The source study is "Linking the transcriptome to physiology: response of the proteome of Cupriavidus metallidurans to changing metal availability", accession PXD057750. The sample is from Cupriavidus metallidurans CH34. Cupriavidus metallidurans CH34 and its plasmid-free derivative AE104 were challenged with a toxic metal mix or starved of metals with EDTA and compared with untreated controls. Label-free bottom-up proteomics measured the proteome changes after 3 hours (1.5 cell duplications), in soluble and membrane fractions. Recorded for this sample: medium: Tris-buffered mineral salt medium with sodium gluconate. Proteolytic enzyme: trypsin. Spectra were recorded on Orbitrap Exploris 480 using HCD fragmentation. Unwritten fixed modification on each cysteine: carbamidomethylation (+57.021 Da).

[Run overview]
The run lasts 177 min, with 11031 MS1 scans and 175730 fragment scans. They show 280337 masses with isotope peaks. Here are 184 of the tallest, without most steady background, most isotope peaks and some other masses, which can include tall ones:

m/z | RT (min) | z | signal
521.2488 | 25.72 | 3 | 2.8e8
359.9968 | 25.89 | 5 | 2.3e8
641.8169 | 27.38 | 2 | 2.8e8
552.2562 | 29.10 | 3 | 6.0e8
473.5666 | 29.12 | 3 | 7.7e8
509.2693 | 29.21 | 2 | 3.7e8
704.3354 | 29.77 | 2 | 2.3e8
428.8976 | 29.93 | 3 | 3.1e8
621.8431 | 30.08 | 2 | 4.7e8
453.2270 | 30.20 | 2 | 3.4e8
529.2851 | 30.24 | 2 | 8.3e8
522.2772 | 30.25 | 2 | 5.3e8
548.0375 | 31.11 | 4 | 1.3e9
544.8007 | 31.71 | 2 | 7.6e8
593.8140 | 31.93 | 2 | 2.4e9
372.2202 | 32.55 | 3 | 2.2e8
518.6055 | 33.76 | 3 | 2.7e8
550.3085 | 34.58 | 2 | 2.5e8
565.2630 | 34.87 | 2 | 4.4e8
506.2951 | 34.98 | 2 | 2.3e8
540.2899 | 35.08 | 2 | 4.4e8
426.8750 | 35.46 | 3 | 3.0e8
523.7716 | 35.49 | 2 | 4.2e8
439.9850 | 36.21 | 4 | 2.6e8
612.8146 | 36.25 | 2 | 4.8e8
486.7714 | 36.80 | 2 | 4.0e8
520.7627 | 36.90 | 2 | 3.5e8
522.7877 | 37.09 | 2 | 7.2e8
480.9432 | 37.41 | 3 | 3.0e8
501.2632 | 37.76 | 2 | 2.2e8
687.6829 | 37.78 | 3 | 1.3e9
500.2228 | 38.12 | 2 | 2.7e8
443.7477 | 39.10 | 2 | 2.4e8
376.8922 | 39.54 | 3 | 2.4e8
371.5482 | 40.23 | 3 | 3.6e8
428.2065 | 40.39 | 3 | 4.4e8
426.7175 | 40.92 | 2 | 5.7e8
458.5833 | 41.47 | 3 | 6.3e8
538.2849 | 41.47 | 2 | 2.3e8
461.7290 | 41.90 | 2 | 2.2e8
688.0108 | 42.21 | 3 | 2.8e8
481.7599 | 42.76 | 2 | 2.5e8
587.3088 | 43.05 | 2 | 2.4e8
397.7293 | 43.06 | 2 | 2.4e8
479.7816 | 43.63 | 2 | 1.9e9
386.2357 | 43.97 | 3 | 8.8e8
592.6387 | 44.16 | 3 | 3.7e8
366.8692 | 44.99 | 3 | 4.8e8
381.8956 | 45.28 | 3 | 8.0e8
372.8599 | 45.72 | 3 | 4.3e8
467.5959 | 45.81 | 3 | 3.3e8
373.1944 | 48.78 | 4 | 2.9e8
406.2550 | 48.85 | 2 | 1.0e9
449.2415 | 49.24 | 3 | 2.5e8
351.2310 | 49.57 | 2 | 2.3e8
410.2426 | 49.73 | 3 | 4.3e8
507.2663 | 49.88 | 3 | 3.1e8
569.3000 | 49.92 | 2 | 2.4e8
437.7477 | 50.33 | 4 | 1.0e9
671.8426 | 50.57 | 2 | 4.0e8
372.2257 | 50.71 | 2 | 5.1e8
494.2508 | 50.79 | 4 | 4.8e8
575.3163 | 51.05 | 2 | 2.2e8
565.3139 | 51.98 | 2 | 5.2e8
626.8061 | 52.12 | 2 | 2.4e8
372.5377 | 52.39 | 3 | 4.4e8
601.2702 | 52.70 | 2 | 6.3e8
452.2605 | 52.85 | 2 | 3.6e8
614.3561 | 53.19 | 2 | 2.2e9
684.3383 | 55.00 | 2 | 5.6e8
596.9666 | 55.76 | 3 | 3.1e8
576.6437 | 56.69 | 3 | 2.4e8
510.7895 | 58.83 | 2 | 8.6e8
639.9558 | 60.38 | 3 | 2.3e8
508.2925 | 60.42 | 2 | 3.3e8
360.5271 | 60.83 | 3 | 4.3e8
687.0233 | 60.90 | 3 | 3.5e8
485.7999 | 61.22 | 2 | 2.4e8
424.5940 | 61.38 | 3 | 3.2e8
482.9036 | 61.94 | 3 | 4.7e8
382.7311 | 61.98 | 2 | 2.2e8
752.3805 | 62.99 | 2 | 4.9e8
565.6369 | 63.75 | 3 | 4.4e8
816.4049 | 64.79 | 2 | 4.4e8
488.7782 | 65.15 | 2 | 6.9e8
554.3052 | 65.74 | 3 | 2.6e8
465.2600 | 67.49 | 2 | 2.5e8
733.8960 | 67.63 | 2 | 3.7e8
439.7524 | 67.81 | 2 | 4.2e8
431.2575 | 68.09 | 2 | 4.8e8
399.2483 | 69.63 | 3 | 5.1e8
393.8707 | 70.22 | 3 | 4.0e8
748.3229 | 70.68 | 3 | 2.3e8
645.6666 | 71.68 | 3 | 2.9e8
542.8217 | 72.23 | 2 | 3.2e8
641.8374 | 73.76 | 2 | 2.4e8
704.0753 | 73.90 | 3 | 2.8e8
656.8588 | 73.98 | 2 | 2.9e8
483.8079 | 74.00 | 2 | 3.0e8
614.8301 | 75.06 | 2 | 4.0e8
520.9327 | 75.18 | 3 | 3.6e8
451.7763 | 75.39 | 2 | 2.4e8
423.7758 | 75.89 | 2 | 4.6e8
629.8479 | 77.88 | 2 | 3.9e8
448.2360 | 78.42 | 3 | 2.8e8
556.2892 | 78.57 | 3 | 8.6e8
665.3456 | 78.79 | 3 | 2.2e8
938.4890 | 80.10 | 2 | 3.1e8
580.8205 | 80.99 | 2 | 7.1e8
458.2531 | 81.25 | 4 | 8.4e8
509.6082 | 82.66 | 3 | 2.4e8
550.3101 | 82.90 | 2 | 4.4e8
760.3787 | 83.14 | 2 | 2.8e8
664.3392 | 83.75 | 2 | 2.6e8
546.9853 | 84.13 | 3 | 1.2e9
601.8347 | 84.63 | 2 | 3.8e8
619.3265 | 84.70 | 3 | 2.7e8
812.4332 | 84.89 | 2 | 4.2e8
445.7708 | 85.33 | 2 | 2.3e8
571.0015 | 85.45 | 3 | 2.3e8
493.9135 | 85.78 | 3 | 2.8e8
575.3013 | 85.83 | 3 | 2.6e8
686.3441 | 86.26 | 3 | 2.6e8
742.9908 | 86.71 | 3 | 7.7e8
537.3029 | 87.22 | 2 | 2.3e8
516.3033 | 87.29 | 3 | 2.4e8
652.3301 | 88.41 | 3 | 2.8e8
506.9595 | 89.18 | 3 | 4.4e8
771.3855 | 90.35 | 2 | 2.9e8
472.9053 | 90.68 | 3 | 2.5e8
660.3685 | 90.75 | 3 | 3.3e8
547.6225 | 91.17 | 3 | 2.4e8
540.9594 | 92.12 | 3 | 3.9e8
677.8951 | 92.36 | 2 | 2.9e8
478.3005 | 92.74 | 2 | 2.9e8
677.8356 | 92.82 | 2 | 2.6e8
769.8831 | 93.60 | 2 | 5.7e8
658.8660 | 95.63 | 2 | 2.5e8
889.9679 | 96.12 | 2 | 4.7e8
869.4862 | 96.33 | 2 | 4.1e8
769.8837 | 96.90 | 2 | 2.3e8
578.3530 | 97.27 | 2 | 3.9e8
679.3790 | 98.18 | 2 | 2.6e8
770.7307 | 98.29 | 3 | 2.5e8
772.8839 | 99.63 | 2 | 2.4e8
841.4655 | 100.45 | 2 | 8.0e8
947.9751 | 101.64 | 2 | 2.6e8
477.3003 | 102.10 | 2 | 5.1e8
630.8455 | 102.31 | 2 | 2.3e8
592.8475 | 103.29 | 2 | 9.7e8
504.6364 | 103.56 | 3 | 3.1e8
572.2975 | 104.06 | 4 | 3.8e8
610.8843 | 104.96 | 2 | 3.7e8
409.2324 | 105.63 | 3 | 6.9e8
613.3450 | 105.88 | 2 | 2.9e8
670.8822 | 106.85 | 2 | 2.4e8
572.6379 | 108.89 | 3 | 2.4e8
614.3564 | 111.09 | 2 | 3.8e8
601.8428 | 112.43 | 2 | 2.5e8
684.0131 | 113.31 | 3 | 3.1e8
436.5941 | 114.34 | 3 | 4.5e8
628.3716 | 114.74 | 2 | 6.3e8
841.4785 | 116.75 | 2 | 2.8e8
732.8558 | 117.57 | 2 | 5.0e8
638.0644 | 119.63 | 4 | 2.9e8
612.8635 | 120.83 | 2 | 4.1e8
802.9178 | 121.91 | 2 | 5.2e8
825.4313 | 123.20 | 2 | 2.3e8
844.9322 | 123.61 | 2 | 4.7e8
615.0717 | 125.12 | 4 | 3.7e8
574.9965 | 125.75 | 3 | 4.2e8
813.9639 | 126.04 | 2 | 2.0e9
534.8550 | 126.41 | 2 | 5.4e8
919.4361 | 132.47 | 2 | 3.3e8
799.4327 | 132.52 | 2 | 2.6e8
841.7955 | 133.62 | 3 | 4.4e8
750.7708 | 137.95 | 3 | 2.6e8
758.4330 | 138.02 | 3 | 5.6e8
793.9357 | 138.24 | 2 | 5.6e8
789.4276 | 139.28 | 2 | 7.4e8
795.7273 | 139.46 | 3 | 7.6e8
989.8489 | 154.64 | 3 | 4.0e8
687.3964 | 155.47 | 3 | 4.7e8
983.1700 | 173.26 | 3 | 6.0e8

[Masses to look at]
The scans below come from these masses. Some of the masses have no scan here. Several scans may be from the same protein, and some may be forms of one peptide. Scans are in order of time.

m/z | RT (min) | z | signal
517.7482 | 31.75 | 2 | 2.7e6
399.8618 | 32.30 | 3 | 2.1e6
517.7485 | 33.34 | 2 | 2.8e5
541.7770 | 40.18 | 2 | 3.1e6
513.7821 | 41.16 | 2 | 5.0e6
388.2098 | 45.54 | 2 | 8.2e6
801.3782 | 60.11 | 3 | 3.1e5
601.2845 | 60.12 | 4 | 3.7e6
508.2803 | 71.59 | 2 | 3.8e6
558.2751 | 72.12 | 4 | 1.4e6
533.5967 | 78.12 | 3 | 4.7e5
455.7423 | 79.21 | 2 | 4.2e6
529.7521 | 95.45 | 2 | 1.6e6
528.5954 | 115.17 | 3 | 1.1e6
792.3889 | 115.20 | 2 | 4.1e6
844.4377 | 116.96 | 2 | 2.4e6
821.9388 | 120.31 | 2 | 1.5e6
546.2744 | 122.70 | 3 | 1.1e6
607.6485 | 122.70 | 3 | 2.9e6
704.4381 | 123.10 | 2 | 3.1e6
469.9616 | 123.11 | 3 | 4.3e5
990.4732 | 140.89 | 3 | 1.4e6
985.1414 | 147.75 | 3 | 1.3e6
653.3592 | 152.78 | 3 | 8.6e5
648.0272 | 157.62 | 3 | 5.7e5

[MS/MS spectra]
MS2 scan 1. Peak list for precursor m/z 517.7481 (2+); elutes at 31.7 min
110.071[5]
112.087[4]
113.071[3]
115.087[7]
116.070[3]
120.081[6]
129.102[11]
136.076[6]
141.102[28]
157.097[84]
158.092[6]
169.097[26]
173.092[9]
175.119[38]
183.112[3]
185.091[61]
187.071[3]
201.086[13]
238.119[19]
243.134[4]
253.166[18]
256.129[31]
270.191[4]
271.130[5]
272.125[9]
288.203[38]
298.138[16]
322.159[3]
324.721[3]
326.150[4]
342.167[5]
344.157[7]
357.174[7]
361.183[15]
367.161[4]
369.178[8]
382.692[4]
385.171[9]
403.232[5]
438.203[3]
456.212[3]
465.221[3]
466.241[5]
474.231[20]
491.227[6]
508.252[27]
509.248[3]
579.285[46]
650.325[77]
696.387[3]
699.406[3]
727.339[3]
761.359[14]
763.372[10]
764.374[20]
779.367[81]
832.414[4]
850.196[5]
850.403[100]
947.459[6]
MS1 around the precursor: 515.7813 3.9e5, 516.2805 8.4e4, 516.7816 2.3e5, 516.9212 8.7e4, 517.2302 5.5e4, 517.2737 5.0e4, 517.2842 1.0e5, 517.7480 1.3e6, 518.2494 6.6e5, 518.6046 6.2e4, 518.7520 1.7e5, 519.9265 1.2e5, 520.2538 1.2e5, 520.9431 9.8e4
Fragment annotation: 175.119 y1 +R, 361.183 y3 +GE, 508.252 y4 +F, 579.285 y5 +A, 650.325 y6 +A, 779.367 y7 +E, 850.403 y8 +A, 947.459 y9 +P, 474.231 y9²⁺, 185.091 b2 +SP, 256.129 b3 +A, 385.171 b4 +E, 456.212 b5 +A, 158.092 y1-NH3, 344.157 y3-NH3, 491.227 y4-NH3, 761.359 y7-H2O, 238.119 b3-H2O, 367.161 b4-H2O, 157.097 a2, 357.174 a4, 141.102 int PA-CO, 169.097 int PA, 173.092 int AE-CO, 187.071 int GE, 201.086 int AE, 272.125 int AEA, 298.138 int PAE, 369.178 int PAEA, 112.087 R-NH3 immonium, 120.081 F immonium
Peptide matches:
- SPAEAAFGER (99%)

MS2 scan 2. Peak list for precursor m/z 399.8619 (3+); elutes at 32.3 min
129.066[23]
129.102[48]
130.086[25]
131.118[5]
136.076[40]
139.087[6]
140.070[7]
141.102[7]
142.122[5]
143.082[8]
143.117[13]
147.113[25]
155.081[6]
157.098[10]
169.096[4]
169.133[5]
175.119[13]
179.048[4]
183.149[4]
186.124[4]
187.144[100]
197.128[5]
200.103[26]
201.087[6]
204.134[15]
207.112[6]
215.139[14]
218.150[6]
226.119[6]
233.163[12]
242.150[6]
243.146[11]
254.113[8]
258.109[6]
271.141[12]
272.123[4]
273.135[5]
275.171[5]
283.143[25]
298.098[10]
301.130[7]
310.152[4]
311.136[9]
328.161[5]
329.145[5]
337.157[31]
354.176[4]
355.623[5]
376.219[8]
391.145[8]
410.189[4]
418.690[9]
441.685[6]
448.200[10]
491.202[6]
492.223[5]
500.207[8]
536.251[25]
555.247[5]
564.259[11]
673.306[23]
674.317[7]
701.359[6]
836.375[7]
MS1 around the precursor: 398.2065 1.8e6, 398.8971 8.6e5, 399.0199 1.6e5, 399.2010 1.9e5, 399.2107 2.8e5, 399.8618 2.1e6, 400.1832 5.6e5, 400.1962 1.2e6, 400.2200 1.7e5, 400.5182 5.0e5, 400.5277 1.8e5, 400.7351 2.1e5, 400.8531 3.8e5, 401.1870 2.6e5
Fragment annotation: 147.113 y1 +K, 204.134 y2 +G, 275.171 y3 +A, 376.219 y4 +T, 536.251 y5 +C, 673.306 y6 +H, 337.157 y6²⁺, 836.375 y7 +Y, 418.690 y7²⁺, 492.223 y8²⁺ +F, 215.139 b2 +TL, 129.102 y1-H2O, 130.086 y1-NH3, 186.124 y2-H2O, 197.128 b2-H2O, 187.144 a2, 129.066 int AG, 273.135 int YH-CO, 298.098 int HC, 301.130 int YH, 448.200 int FYH, 136.076 Y immonium
Peptide matches:
- TLFYHCTAGK (99%)

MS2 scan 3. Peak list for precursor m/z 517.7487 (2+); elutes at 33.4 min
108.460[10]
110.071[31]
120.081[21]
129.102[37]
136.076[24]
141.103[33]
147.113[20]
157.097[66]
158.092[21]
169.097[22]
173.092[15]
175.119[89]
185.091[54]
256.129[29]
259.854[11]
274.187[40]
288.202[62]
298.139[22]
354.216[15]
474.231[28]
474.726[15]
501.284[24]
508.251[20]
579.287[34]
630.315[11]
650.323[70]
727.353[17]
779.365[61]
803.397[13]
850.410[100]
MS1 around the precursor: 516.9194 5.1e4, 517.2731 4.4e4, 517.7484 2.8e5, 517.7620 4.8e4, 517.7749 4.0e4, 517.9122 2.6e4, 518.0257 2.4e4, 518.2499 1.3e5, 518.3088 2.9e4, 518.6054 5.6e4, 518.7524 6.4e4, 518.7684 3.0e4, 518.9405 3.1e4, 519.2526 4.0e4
Same precursor as scan 1, but 2 min later. The peaks in common include scan 1's b3, y1, y4, y5, y6, y7, y8 and y9²⁺.
Fragment annotation: 175.119 y1 +R, 508.251 y4 +FGE, 579.287 y5 +A, 650.323 y6 +A, 779.365 y7 +E, 850.410 y8 +A, 474.231 y9²⁺ +P, 185.091 b2 +SP, 256.129 b3 +A, 158.092 y1-NH3, 157.097 a2, 141.103 int PA-CO, 169.097 int PA, 298.139 int PAE, 120.081 F immonium
Peptide matches:
- SPAEAAFGER (99%)

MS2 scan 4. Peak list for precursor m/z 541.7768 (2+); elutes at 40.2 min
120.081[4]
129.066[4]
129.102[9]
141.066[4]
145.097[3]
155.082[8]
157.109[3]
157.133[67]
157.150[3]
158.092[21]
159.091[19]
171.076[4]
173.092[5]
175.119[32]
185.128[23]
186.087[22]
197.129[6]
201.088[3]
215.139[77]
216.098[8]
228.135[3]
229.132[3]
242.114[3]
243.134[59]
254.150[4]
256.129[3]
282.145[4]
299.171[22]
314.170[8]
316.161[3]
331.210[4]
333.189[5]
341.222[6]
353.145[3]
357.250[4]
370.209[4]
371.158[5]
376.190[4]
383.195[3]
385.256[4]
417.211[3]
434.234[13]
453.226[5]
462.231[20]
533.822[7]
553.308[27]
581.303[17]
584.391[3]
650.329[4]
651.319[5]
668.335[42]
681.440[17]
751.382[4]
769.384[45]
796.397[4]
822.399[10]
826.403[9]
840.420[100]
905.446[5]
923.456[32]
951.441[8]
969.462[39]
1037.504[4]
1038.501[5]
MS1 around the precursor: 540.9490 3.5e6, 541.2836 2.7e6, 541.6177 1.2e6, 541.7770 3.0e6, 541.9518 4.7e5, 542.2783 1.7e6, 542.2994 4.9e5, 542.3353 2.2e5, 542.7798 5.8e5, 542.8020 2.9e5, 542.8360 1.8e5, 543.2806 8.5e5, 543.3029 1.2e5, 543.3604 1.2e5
Fragment annotation: 175.119 y1 +R, 333.189 y3 +SA, 434.234 y4 +T, 581.303 y5 +F, 668.335 y6 +S, 769.384 y7 +T, 840.420 y8 +A, 969.462 y9 +E, 243.134 b2 +IE, 314.170 b3 +A, 157.109 y1-H2O, 158.092 y1-NH3, 229.132 y2-NH3, 316.161 y3-NH3, 417.211 y4-NH3, 650.329 y6-H2O, 376.190 y7-H2O²⁺, 215.139 a2, 145.097 int AT-CO, 155.082 int AT-H2O, 173.092 int AT, 201.088 int EA, 120.081 F immonium
Peptide matches:
- IEATSFTSAR (99%)

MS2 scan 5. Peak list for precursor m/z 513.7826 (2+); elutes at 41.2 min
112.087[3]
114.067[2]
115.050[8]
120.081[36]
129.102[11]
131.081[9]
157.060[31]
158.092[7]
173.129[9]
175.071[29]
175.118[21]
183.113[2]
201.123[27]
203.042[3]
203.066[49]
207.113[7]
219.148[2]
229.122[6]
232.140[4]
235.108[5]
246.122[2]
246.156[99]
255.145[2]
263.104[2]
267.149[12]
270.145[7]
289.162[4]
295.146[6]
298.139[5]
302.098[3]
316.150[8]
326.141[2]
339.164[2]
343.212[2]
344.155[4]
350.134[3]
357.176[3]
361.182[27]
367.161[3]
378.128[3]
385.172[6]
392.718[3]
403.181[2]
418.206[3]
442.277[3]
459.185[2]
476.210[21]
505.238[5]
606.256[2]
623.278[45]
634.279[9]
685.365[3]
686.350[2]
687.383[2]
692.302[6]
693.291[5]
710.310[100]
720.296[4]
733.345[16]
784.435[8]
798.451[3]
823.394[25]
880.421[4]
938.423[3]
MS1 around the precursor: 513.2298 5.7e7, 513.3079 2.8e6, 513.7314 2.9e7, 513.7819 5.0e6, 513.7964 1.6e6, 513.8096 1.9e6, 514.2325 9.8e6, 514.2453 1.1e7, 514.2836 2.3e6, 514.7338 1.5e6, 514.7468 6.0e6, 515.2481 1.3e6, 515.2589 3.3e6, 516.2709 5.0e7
Fragment annotation: 175.118 y1 +R, 343.212 y3 +AP, 442.277 y4 +V, 685.365 y6 +NE, 798.451 y7 +I, 229.122 b2 +VE, 158.092 y1-NH3, 255.145 y2-NH3, 201.123 a2, 112.087 R-NH3 immonium
Peptide matches:
- VEINEVAPR (90%)
Further peaks fit a co-eluting peptide: SDLSFDDAR (2+, m/z 513.23): 203.066 b2, 246.156 y2, 316.150 b3, 361.182 y3, 403.181 b4, 476.210 y4, 623.278 y5, 710.310 y6, 823.394 y7, 938.423 y8

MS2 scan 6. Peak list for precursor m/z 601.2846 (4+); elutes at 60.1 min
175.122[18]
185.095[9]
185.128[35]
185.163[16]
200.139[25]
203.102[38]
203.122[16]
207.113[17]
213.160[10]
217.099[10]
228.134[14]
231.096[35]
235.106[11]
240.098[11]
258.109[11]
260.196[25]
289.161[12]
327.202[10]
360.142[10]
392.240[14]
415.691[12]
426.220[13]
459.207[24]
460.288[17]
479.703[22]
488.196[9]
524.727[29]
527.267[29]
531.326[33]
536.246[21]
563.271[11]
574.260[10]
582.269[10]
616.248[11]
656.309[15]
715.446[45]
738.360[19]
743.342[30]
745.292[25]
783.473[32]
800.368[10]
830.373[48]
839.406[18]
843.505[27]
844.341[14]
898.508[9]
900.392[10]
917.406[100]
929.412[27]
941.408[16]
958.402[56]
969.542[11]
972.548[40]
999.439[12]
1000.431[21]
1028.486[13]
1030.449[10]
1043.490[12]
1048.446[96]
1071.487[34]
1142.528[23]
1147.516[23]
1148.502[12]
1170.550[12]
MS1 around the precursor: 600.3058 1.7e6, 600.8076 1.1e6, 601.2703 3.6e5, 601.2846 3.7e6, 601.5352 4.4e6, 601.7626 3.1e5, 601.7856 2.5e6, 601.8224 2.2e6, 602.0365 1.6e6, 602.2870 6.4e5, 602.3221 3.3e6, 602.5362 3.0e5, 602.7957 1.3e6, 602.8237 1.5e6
Fragment annotation: 289.161 y2 +NR, 426.220 y3 +H, 527.267 y4 +T, 656.309 y5 +E, 743.342 y6 +S, 830.373 y7 +S, 415.691 y7²⁺, 917.406 y8 +S, 459.207 y8²⁺, 1048.446 y9 +M, 524.727 y9²⁺, 1147.516 y10 +V, 574.260 y10²⁺, 185.128 b2 +AL, 800.368 b7, 929.412 b8 +E, 1028.486 b9 +V, 1142.528 b10 +N, 185.163 int LV-CO, 200.139 int NL-CO, 213.160 int LV, 228.134 int NL, 231.096 int ET, 327.202 int VNL
Peptide matches:
- ALSCRPDEVNLVMSSSETHNR (99%)
Further peaks fit a co-eluting peptide: TTCTGVEMFR (2+, m/z 601.27): 203.102 b2, 582.269 y4, 738.360 y6, 839.406 y7, 999.439 y8

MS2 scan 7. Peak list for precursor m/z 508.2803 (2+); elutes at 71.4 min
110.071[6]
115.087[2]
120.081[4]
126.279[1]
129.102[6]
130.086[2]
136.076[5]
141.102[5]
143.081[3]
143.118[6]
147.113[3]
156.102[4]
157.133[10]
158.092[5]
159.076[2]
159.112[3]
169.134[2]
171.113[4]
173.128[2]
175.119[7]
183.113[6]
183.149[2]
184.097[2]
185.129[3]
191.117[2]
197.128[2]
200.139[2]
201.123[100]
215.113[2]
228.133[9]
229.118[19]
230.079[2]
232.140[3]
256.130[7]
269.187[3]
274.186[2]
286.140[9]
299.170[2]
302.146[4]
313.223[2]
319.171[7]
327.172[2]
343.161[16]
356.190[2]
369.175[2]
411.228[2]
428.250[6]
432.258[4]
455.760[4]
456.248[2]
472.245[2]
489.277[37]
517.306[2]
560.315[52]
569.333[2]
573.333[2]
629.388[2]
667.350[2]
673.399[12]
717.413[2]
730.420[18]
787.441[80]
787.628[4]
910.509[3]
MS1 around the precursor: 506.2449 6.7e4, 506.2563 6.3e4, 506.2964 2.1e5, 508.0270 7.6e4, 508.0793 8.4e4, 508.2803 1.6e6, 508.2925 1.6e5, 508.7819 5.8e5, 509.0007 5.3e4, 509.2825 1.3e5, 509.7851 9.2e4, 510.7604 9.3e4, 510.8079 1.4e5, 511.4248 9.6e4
Fragment annotation: 175.119 y1 +R, 232.140 y2 +G, 319.171 y3 +S, 432.258 y4 +L, 489.277 y5 +G, 560.315 y6 +A, 673.399 y7 +L, 730.420 y8 +G, 787.441 y9 +G, 229.118 b2 +DL, 286.140 b3 +G, 343.161 b4 +G, 456.248 b5 +L, 158.092 y1-NH3, 215.113 y2-NH3, 302.146 y3-NH3, 201.123 a2, 428.250 a5, 143.118 int LG-CO, 157.133 int LA-CO, 171.113 int LG, 185.129 int LA, 228.133 int LGG, 299.170 int GGLA
Peptide matches:
- DLGGLAGLSGR (99%)

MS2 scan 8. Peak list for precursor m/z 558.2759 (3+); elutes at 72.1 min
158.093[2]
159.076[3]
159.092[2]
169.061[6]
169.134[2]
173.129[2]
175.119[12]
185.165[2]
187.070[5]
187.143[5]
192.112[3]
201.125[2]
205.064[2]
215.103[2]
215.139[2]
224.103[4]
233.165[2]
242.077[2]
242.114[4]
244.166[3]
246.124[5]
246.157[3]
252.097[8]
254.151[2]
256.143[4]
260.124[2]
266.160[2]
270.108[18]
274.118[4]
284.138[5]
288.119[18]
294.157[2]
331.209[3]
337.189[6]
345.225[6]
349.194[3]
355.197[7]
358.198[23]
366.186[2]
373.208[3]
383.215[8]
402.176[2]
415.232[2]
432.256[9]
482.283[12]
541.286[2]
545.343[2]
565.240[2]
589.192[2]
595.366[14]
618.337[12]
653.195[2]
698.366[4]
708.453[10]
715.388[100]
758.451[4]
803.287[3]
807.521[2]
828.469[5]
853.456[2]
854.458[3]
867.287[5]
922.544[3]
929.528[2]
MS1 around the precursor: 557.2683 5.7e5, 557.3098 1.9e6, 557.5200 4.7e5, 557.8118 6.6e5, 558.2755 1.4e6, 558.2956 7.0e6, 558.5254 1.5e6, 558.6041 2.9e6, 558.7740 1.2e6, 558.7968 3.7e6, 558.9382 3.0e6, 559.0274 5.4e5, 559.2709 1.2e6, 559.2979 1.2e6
Fragment annotation: nothing assigned
Peptide matches: none found
A peptide near this m/z would explain some peaks: EGTLPWTGVR (2+, m/z 558.30): 175.119 y1, 187.070 b2, 288.119 b3, 331.209 y3, 432.256 y4, 618.337 y5, 715.388 y6, 828.469 y7

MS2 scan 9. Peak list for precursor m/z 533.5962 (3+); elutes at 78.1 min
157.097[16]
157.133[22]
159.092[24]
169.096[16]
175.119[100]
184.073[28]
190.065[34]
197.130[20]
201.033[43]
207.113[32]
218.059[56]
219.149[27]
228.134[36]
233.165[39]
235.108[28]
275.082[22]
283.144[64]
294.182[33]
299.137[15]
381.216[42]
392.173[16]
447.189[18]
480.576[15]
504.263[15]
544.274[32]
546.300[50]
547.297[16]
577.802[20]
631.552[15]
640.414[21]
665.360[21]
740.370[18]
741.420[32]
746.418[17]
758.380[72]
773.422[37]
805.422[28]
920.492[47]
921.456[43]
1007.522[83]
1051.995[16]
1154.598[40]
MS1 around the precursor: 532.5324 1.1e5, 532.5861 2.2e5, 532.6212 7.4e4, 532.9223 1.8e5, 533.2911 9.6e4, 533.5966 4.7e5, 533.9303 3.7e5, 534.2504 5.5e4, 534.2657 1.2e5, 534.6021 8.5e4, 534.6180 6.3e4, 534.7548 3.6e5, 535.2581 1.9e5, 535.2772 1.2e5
Fragment annotation: nothing assigned
Peptide matches: no confident match

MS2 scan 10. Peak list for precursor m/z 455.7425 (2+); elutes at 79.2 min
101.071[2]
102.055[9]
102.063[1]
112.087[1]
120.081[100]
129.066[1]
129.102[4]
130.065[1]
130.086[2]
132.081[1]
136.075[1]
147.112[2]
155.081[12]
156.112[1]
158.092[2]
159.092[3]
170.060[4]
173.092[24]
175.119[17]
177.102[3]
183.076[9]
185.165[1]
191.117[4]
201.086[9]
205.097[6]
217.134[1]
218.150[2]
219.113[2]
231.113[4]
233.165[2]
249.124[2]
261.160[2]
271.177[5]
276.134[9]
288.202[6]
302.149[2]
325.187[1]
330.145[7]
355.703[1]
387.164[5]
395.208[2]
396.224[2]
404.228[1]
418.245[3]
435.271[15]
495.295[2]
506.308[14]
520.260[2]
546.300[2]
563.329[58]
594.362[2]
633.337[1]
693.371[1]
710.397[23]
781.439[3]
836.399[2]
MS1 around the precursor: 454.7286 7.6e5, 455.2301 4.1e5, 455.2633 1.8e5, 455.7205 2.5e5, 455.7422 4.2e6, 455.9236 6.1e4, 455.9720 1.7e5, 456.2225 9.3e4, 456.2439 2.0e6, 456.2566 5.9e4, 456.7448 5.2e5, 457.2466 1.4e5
Fragment annotation: 175.119 y1 +R, 288.202 y2 +L, 435.271 y3 +F, 506.308 y4 +A, 563.329 y5 +G, 710.397 y6 +F, 355.703 y6²⁺, 781.439 y7 +A, 201.086 b2 +EA, 158.092 y1-NH3, 271.177 y2-NH3, 418.245 y3-NH3, 546.300 y5-NH3, 693.371 y6-NH3, 183.076 b2-H2O, 330.145 b3-H2O, 387.164 b4-H2O, 102.055 a1, 173.092 a2, 101.071 int GA-CO, 129.066 int GA, 177.102 int FG-CO, 191.117 int AF-CO, 205.097 int FG, 219.113 int AF, 233.165 int FL-CO, 261.160 int FL, 276.134 int AFG, 112.087 R-NH3 immonium, 120.081 F immonium
Peptide matches:
- EAFGAFLR (99%)

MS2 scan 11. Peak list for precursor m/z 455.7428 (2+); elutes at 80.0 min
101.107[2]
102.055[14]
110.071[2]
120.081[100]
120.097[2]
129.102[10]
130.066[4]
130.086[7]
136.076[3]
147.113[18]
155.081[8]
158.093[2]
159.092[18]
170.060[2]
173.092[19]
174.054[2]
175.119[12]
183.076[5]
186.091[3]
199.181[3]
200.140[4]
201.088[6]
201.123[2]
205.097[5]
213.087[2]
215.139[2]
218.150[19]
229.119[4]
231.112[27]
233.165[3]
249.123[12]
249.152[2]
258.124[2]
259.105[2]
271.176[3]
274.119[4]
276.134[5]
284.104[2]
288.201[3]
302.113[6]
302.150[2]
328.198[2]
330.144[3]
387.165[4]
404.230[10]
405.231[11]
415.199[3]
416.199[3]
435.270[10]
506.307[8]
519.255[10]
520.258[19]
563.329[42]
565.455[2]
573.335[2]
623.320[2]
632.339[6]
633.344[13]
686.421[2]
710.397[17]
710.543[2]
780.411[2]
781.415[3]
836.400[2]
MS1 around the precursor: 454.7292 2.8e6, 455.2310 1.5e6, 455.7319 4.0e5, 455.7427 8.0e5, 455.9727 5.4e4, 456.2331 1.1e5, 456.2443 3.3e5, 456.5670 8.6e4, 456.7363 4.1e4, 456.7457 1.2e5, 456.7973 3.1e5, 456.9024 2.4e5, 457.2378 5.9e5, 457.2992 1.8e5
The same precursor as scan 10. The peaks in common include that scan's b2, y1, y2, y3, y4, y5 and y6.
Fragment annotation: 175.119 y1 +R, 288.201 y2 +L, 435.270 y3 +F, 506.307 y4 +A, 563.329 y5 +G, 710.397 y6 +F, 201.088 b2 +EA, 158.093 y1-NH3, 271.176 y2-NH3, 183.076 b2-H2O, 330.144 b3-H2O, 387.165 b4-H2O, 102.055 a1, 173.092 a2, 205.097 int FG, 276.134 int AFG, 120.081 F immonium
Peptide matches:
- EAFGAFLR (99%)

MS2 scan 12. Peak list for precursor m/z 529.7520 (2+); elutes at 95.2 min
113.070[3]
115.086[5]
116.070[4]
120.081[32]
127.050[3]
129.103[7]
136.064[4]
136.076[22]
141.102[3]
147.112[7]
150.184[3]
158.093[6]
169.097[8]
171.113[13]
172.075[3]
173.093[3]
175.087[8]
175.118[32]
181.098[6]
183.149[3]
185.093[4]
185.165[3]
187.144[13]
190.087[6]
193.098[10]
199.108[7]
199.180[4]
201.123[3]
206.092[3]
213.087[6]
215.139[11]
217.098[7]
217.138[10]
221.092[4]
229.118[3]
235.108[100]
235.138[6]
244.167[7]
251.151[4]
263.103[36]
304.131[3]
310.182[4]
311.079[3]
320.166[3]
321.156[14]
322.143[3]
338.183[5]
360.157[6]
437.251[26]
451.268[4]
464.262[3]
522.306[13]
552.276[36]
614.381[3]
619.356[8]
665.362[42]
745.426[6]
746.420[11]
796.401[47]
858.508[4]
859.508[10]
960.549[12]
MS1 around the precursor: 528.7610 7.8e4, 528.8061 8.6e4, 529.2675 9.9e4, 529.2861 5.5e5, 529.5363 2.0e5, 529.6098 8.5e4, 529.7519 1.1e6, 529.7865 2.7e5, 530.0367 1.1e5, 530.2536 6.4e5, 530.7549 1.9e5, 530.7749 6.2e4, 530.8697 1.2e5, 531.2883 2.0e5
Fragment annotation: 175.118 y1 +R, 338.183 y2 +Y, 437.251 y3 +V, 552.276 y4 +D, 665.362 y5 +L, 796.401 y6 +M, 263.103 b2 +DF, 158.093 y1-NH3, 321.156 y2-NH3, 235.108 a2, 201.123 int LD-CO, 229.118 int LD, 360.157 int MLD, 120.081 F immonium, 136.076 Y immonium
Peptide matches:
- DFMLDVYR (99%)

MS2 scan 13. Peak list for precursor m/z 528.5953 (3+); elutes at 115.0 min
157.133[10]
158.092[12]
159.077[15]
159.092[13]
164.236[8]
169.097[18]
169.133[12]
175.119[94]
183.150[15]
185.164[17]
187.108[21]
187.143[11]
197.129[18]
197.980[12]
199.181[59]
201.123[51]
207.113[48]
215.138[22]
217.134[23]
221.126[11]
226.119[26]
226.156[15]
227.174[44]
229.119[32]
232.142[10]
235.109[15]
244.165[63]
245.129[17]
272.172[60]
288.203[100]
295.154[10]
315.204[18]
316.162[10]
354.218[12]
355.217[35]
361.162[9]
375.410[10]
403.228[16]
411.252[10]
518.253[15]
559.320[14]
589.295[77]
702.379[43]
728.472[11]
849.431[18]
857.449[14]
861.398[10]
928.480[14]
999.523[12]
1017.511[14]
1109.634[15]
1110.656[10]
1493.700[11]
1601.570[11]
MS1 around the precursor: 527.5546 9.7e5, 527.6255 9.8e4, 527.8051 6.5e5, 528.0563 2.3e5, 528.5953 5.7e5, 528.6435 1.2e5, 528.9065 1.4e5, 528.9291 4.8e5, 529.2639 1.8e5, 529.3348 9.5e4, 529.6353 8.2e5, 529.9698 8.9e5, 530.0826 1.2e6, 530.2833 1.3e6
Fragment annotation: 175.119 y1 +R, 288.203 y2 +L, 403.228 y3 +D, 518.253 y4 +D, 589.295 y5 +A, 295.154 y5²⁺, 702.379 y6 +L, 849.431 y7 +F, 235.109 b2 +AY, 158.092 y1-NH3, 207.113 a2
Peptide matches:
- AYGSVEQFLADDLR (99%)

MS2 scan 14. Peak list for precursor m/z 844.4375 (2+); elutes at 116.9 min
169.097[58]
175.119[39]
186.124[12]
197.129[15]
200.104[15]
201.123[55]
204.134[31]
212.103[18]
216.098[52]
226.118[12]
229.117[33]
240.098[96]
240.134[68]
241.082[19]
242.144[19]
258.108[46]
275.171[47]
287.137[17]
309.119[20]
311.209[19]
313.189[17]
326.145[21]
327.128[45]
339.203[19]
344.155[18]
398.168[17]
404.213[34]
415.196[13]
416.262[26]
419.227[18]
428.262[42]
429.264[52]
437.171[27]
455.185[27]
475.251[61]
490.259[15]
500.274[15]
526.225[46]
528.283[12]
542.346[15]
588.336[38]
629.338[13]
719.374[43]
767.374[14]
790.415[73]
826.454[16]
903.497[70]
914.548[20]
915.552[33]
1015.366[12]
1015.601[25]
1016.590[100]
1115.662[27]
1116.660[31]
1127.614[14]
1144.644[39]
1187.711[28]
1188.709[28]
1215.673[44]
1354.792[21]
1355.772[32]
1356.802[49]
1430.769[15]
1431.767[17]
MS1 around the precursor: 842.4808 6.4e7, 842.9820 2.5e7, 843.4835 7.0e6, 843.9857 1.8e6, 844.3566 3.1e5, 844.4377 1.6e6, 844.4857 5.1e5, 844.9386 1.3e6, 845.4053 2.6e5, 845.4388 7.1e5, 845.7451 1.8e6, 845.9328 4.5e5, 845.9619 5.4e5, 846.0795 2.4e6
Fragment annotation: 204.134 y2 +GK, 275.171 y3 +A, 404.213 y4 +E, 475.251 y5 +A, 588.336 y6 +I, 719.374 y7 +M, 790.415 y8 +A, 903.497 y9 +L, 1016.590 y10 +L, 1144.644 y11 +Q, 1215.673 y12 +A, 1430.769 y14 +SQ, 258.108 b2 +EQ, 186.124 y2-H2O, 500.274 y10-NH3²⁺, 1127.614 y11-NH3, 240.098 b2-H2O, 241.082 b2-NH3, 327.128 b3-H2O, 455.185 b4-H2O, 526.225 b5-H2O, 767.374 b7-H2O, 200.104 int QA, 216.098 int QS, 287.137 int SQA, 313.189 int AQL, 326.145 int QSQ-H2O, 344.155 int QSQ, 415.196 int QSQA, 1431.767 y14 13C
Peptide matches:
- EQSQAQLLAMIAEAGK (99%)

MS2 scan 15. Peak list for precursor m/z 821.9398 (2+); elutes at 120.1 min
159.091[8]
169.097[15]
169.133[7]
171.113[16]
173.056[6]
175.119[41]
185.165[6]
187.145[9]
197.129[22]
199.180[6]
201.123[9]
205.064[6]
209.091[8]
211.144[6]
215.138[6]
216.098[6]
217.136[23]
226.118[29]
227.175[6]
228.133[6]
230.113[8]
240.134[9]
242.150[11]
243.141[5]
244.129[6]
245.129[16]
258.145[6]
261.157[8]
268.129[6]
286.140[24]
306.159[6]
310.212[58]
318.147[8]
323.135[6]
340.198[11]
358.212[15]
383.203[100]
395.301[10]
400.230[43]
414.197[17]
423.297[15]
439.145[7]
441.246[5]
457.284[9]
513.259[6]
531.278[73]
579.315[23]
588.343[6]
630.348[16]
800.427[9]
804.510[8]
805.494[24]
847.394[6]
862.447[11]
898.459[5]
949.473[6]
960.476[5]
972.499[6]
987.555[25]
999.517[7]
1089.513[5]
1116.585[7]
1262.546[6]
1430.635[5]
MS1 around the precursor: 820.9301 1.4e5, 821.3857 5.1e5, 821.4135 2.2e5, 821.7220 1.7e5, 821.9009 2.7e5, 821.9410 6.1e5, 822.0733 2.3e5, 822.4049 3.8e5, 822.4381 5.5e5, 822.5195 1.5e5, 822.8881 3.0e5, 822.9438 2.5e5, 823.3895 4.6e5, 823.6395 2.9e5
Fragment annotation: 531.278 y5, 630.348 y6 +V, 987.555 y9 +PFI, 1116.585 y10 +E, 173.056 b2 +DG, 286.140 b3 +L, 414.197 b4 +Q, 513.259 y5-H2O, 268.129 b3-H2O, 258.145 a3, 310.212 int IVP, 358.212 int PFI, 457.284 int PFIV
Peptide matches:
- DGLQIEPFIVPTEGK (99%)

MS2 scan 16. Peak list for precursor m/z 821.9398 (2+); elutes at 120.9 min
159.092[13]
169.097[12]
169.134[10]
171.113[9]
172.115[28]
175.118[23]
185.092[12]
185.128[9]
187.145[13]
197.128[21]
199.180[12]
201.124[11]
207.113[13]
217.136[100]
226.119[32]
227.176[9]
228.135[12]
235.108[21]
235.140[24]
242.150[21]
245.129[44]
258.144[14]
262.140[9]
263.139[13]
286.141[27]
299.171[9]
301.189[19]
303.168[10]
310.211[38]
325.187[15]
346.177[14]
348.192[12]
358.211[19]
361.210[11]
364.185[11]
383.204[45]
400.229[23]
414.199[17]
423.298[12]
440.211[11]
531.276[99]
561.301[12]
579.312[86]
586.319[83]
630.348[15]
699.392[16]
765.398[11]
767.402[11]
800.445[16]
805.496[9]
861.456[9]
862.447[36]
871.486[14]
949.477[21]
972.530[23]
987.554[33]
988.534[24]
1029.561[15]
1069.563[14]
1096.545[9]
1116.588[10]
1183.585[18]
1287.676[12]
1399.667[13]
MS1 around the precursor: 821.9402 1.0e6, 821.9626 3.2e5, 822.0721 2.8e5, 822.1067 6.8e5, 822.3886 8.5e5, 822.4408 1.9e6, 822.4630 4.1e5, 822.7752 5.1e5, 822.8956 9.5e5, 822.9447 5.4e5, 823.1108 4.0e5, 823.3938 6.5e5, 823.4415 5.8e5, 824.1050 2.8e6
The same precursor as scan 15. Recurring here: scan 15's b3, b4, y5, y6, y9 and y10.
Fragment annotation: 531.276 y5, 630.348 y6 +V, 987.554 y9 +PFI, 1116.588 y10 +E, 286.141 b3 +DGL, 414.199 b4 +Q, 258.144 a3
Peptide matches:
- DGLQIEPFIVPTEGK (90%)
Further peaks fit a co-eluting peptide: VYTIGGAQAVGALAYGTATLPQVDK (3+, m/z 822.11): 262.140 y2, 263.139 b2, 361.210 y3, 364.185 b3, 586.319 y5, 871.486 y8, 1029.561 y10

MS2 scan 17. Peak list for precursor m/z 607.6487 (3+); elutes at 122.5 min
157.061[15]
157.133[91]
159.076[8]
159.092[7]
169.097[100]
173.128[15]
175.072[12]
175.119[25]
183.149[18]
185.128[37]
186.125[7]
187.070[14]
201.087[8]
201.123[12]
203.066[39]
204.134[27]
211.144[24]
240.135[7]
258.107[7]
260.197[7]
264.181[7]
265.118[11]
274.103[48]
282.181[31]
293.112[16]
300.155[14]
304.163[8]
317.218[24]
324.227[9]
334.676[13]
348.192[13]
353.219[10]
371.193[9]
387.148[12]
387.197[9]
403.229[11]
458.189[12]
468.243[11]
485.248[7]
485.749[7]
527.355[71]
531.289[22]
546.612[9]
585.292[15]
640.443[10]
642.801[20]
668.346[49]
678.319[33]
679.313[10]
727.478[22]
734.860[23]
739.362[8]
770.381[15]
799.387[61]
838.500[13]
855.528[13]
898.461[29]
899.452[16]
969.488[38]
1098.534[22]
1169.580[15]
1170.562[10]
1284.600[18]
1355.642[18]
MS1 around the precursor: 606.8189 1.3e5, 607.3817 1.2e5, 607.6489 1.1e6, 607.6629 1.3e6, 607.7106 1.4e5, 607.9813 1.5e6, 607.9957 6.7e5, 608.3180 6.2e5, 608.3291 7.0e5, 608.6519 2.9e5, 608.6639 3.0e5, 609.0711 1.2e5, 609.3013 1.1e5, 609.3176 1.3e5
Fragment annotation: 175.119 y1 +R, 304.163 y2 +E, 403.229 y3 +V, 531.289 y4 +Q, 668.346 y5 +H, 334.676 y5²⁺, 799.387 y6 +M, 898.461 y7 +V, 969.488 y8 +A, 485.248 y8²⁺, 1098.534 y9 +E, 1169.580 y10 +A, 585.292 y10²⁺, 1284.600 y11 +D, 642.801 y11²⁺, 1355.642 y12 +A, 678.319 y12²⁺, 734.860 y13²⁺ +L, 770.381 y14²⁺ +A, 185.128 b2 +AI, 282.181 b3 +P, 353.219 b4 +A, 157.133 a2, 159.076 int AD-CO, 169.097 int PA, 183.149 int IP-CO, 187.070 int AD, 201.087 int AE, 211.144 int IP, 258.107 int ADA, 300.155 int LAD, 371.193 int ALAD, 387.148 int ADAE, 468.243 int PALAD, 485.749 y8²⁺ 13C
Peptide matches:
- AIPALADAEAVMHQVER (99%)

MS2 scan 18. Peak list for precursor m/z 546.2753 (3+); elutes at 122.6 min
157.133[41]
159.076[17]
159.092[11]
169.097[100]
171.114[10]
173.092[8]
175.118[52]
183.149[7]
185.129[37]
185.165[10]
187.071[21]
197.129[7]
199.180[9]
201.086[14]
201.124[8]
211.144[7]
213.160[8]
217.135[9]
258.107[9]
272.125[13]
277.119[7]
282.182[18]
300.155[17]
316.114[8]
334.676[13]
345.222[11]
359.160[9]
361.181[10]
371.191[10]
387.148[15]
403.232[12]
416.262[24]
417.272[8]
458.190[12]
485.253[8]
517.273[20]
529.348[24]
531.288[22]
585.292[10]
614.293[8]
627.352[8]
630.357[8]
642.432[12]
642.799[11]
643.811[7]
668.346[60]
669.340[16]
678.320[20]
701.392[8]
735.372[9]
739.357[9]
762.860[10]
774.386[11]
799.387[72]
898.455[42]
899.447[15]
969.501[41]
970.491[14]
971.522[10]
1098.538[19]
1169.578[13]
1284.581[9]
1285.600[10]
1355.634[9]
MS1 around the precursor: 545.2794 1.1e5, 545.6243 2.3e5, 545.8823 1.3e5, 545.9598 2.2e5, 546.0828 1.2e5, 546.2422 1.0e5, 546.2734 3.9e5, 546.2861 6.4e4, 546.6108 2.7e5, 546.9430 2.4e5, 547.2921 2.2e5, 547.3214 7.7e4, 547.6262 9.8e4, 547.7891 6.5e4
Compared with scan 17, the neutral mass is about 184.12 Da lighter. The two peak together, so the shorter may have broken off the longer in the ion source. The peaks in common include scan 17's y8²⁺, y9, y10, y10²⁺, y11, y11²⁺, y12 and y12²⁺. Moved by the same mass: scan 17's b4 to 169.097 (b2 here).
Fragment annotation: 175.118 y1 +R, 403.232 y3 +VE, 531.288 y4 +Q, 668.346 y5 +H, 334.676 y5²⁺, 799.387 y6 +M, 898.455 y7 +V, 969.501 y8 +A, 485.253 y8²⁺, 1098.538 y9 +E, 1169.578 y10 +A, 585.292 y10²⁺, 1284.581 y11 +D, 642.799 y11²⁺, 1355.634 y12 +A, 678.320 y12²⁺, 169.097 b2 +PA, 282.182 b3 +L, 739.357 b8, 157.133 int AL-CO, 159.076 int AD-CO, 171.114 int AV, 173.092 int AE-CO, 185.129 int AL, 187.071 int AD, 201.086 int AE, 258.107 int ADA, 272.125 int AEA, 300.155 int LAD, 316.114 int DAE, 371.191 int ALAD, 387.148 int ADAE
Peptide matches:
- PALADAEAVMHQVER (99%)

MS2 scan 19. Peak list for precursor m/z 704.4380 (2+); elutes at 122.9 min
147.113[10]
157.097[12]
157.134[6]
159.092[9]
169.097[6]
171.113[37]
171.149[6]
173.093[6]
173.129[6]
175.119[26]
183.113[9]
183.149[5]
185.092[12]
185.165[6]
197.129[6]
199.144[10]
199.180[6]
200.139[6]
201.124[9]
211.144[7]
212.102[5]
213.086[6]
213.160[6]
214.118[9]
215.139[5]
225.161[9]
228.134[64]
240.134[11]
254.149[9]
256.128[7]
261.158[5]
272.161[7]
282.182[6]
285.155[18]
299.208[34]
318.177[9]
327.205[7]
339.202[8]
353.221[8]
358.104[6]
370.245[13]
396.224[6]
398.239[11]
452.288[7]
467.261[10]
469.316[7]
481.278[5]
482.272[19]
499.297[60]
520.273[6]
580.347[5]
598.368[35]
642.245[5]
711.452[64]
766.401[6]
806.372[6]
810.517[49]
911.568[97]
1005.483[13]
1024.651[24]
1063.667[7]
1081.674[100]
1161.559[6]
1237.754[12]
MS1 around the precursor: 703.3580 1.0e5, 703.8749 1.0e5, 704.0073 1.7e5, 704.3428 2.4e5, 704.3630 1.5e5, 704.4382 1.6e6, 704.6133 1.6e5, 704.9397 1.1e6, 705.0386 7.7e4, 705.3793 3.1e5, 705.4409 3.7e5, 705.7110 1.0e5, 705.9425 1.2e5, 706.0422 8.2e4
Fragment annotation: 175.119 y1 +R, 499.297 y4 +PNL, 711.452 y6 +LV, 911.568 y8 +TV, 1024.651 y9 +L, 1081.674 y10 +G, 1237.754 y12 +GV, 171.113 b2 +VA, 228.134 b3 +G, 327.205 b4 +V, 810.517 b9, 482.272 y4-NH3, 1063.667 y10-H2O, 580.347 b7-H2O, 200.139 a3, 299.208 a4, 157.097 int GV, 173.129 int TV-CO, 183.113 int TV-H2O, 185.165 int VL-CO, 197.129 int VP, 201.124 int TV, 212.102 int PN, 213.160 int VL, 214.118 int GVG, 215.139 int LT, 254.149 int GLT-H2O, 272.161 int GLT, 285.155 int AGVG
Peptide matches:
- VAGVGLTVLVPNLR (99%)

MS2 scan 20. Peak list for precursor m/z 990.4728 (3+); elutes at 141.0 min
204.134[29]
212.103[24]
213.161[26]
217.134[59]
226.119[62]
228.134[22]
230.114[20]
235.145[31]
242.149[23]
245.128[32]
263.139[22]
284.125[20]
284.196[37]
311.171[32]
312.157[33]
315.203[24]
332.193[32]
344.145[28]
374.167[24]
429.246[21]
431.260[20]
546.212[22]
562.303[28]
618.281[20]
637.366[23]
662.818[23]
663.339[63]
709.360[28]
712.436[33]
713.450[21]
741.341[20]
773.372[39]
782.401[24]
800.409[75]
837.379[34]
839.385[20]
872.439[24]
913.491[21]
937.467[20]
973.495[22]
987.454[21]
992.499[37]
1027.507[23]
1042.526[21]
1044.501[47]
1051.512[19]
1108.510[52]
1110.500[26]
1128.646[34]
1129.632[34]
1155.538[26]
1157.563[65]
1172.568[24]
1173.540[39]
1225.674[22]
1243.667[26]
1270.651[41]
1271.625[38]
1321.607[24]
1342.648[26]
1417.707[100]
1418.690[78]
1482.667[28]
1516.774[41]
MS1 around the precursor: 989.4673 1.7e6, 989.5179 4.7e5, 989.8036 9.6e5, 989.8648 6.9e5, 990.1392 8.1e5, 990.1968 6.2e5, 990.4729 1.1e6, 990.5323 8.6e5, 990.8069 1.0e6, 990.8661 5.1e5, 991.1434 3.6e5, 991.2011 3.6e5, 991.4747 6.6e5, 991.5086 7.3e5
Fragment annotation: 837.379 y7, 1108.510 y10 +GDV, 741.341 y13²⁺ +PFE, 228.134 b3 +AGV, 637.366 b7, 1044.501 y10-CH4SO, 1173.540 y11-CH4SO
Peptide matches:
- AGVPVNVSLSTVFGCPFEGDVSEAEVM(ox)R (60%)

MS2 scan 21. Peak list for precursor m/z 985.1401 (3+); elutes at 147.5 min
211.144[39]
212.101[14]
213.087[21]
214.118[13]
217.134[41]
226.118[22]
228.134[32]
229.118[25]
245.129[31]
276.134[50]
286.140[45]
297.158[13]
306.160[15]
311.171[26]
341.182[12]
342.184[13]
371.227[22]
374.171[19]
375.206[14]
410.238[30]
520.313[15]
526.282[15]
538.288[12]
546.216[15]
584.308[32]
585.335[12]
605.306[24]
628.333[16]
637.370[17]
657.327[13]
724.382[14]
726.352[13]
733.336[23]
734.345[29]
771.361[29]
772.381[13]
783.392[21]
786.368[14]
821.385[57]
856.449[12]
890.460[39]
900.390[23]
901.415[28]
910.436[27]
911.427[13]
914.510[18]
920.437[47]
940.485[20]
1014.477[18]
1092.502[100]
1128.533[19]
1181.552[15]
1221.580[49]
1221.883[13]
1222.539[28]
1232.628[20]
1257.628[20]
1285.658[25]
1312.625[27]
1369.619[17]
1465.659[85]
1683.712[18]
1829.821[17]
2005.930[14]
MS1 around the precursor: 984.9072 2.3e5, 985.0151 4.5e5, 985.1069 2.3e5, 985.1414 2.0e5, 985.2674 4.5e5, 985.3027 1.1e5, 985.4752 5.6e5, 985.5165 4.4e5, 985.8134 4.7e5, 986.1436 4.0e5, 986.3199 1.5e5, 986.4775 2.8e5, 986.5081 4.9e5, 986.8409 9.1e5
Fragment annotation: 306.160 y2 +MR, 605.306 y5 +AEV, 734.345 y6 +E, 821.385 y7 +S, 920.437 y8 +V, 1092.502 y10 +GD, 1465.659 y13 +PFE, 733.336 y13²⁺, 228.134 b3 +AGV, 538.288 b6 +PVN, 637.370 b7 +V, 311.171 int PVN, 374.171 int PFE, 410.238 int VPVN, 546.216 int PFEGD
Peptide matches:
- AGVPVNVSLSTVFGCPFEGDVSEAEVMR (90%)

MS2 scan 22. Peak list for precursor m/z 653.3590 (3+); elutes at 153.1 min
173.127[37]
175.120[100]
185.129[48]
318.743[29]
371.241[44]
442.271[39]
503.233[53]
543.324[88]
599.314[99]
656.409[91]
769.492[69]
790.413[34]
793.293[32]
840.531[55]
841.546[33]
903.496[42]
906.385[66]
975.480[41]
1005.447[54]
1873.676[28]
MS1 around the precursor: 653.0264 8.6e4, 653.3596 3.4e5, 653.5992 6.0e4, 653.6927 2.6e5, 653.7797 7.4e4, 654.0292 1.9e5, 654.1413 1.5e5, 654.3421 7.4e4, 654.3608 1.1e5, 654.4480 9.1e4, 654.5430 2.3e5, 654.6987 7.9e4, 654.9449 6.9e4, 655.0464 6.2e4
Fragment annotation: 175.120 y1 +R, 371.241 y3 +PV, 442.271 y4 +A, 543.324 y5 +T, 656.409 y6 +L, 769.492 y7 +L, 840.531 y8 +A, 793.293 b7, 906.385 b8 +L, 1005.447 b9 +V, 185.129 int AL
Peptide matches:
- M(ox)ETQESALVLALLTAPVR (99%)

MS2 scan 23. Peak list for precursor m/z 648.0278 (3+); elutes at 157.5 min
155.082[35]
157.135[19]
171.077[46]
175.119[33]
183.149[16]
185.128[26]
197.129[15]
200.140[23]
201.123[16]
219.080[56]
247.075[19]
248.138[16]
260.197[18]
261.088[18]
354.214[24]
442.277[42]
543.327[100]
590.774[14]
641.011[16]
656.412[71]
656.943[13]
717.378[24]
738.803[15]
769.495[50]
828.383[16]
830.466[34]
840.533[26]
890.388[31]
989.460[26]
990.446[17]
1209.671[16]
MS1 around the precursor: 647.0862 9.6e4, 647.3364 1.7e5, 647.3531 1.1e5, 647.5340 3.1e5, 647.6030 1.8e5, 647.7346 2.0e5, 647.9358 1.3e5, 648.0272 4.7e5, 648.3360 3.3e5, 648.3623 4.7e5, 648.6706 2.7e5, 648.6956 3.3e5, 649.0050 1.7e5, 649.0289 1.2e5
Compared with scan 22, this peptide measures about 15.99 Da lighter. Shared peaks include scan 22's y1, y4, y5, y6, y7 and y8. Moved by the same mass: that scan's b8 to 890.388, b9 to 989.460.
Fragment annotation: 175.119 y1 +R, 442.277 y4 +APV, 543.327 y5 +T, 656.412 y6 +L, 769.495 y7 +L, 840.533 y8 +A, 261.088 b2 +ME, 890.388 b8, 989.460 b9 +V, 354.214 y3-NH3, 157.135 int AL-CO, 185.128 int AL, 197.129 int PV
Peptide matches:
- METQESALVLALLTAPVR (99%)

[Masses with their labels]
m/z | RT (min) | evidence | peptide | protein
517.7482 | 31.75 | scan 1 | SPAEAAFGER | Tyrosine/serine phosphatase (Q1LQX9)
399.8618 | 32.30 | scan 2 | TLFYHCTAGK | Tyrosine/serine phosphatase (Q1LQX9)
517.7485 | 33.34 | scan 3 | SPAEAAFGER | Tyrosine/serine phosphatase (Q1LQX9)
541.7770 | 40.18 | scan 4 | IEATSFTSAR | Hydroxymethylglutaryl-CoA lyase (Q1LLH3)
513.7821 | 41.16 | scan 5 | VEINEVAPR | Hydroxymethylglutaryl-CoA lyase (Q1LLH3)
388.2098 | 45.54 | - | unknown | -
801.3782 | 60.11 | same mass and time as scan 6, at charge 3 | ALSCRPDEVNLVMSSSETHNR | Hydroxymethylglutaryl-CoA lyase (Q1LLH3)
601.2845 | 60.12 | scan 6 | ALSCRPDEVNLVMSSSETHNR | Hydroxymethylglutaryl-CoA lyase (Q1LLH3)
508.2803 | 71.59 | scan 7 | DLGGLAGLSGR | Tyrosine/serine phosphatase (Q1LQX9)
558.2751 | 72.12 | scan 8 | unknown | -
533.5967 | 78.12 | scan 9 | unknown | -
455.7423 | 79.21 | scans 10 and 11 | EAFGAFLR | Tyrosine/serine phosphatase (Q1LQX9)
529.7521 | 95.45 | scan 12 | DFMLDVYR | Tyrosine/serine phosphatase (Q1LQX9)
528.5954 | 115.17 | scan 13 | AYGSVEQFLADDLR | Tyrosine/serine phosphatase (Q1LQX9)
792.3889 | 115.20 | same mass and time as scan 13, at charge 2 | AYGSVEQFLADDLR | Tyrosine/serine phosphatase (Q1LQX9)
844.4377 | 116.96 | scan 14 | EQSQAQLLAMIAEAGK | Hydroxymethylglutaryl-CoA lyase (Q1LLH3)
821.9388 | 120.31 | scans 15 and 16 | DGLQIEPFIVPTEGK | Hydroxymethylglutaryl-CoA lyase (Q1LLH3)
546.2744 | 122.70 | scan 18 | PALADAEAVMHQVER | Hydroxymethylglutaryl-CoA lyase (Q1LLH3)
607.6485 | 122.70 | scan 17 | AIPALADAEAVMHQVER | Hydroxymethylglutaryl-CoA lyase (Q1LLH3)
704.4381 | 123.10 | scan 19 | VAGVGLTVLVPNLR | Hydroxymethylglutaryl-CoA lyase (Q1LLH3)
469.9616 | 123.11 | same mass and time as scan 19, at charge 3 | VAGVGLTVLVPNLR | Hydroxymethylglutaryl-CoA lyase (Q1LLH3)
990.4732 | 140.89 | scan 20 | AGVPVNVSLSTVFGCPFEGDVSEAEVM(ox)R (uncertain) | Hydroxymethylglutaryl-CoA lyase (Q1LLH3), if the peptide is right
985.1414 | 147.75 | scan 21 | AGVPVNVSLSTVFGCPFEGDVSEAEVMR | Hydroxymethylglutaryl-CoA lyase (Q1LLH3)
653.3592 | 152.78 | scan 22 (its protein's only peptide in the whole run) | M(ox)ETQESALVLALLTAPVR | ArsR family transcriptional regulator (Q1LQT8) (rests on one peptide)
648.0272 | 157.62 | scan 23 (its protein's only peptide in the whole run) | METQESALVLALLTAPVR | ArsR family transcriptional regulator (Q1LQT8) (rests on one peptide)

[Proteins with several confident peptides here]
- Scans 1, 2, 3, 7, 10, 11, 12 and 13: 6 peptides of Tyrosine/serine phosphatase (Rmet_0561, Q1LQX9). These scans cover residues 48-58, 100-109, 141-148, 156-163, 170-179 and 253-266 of its 279 residues.
- Scans 4, 5, 6, 14, 15, 16, 17, 18, 19 and 21: 9 peptides of Hydroxymethylglutaryl-CoA lyase (Rmet_2124, Q1LLH3). These scans cover residues 18-41, 56-96, 101-121 and 129-172 of its 326 residues. Scan 20 may belong here too.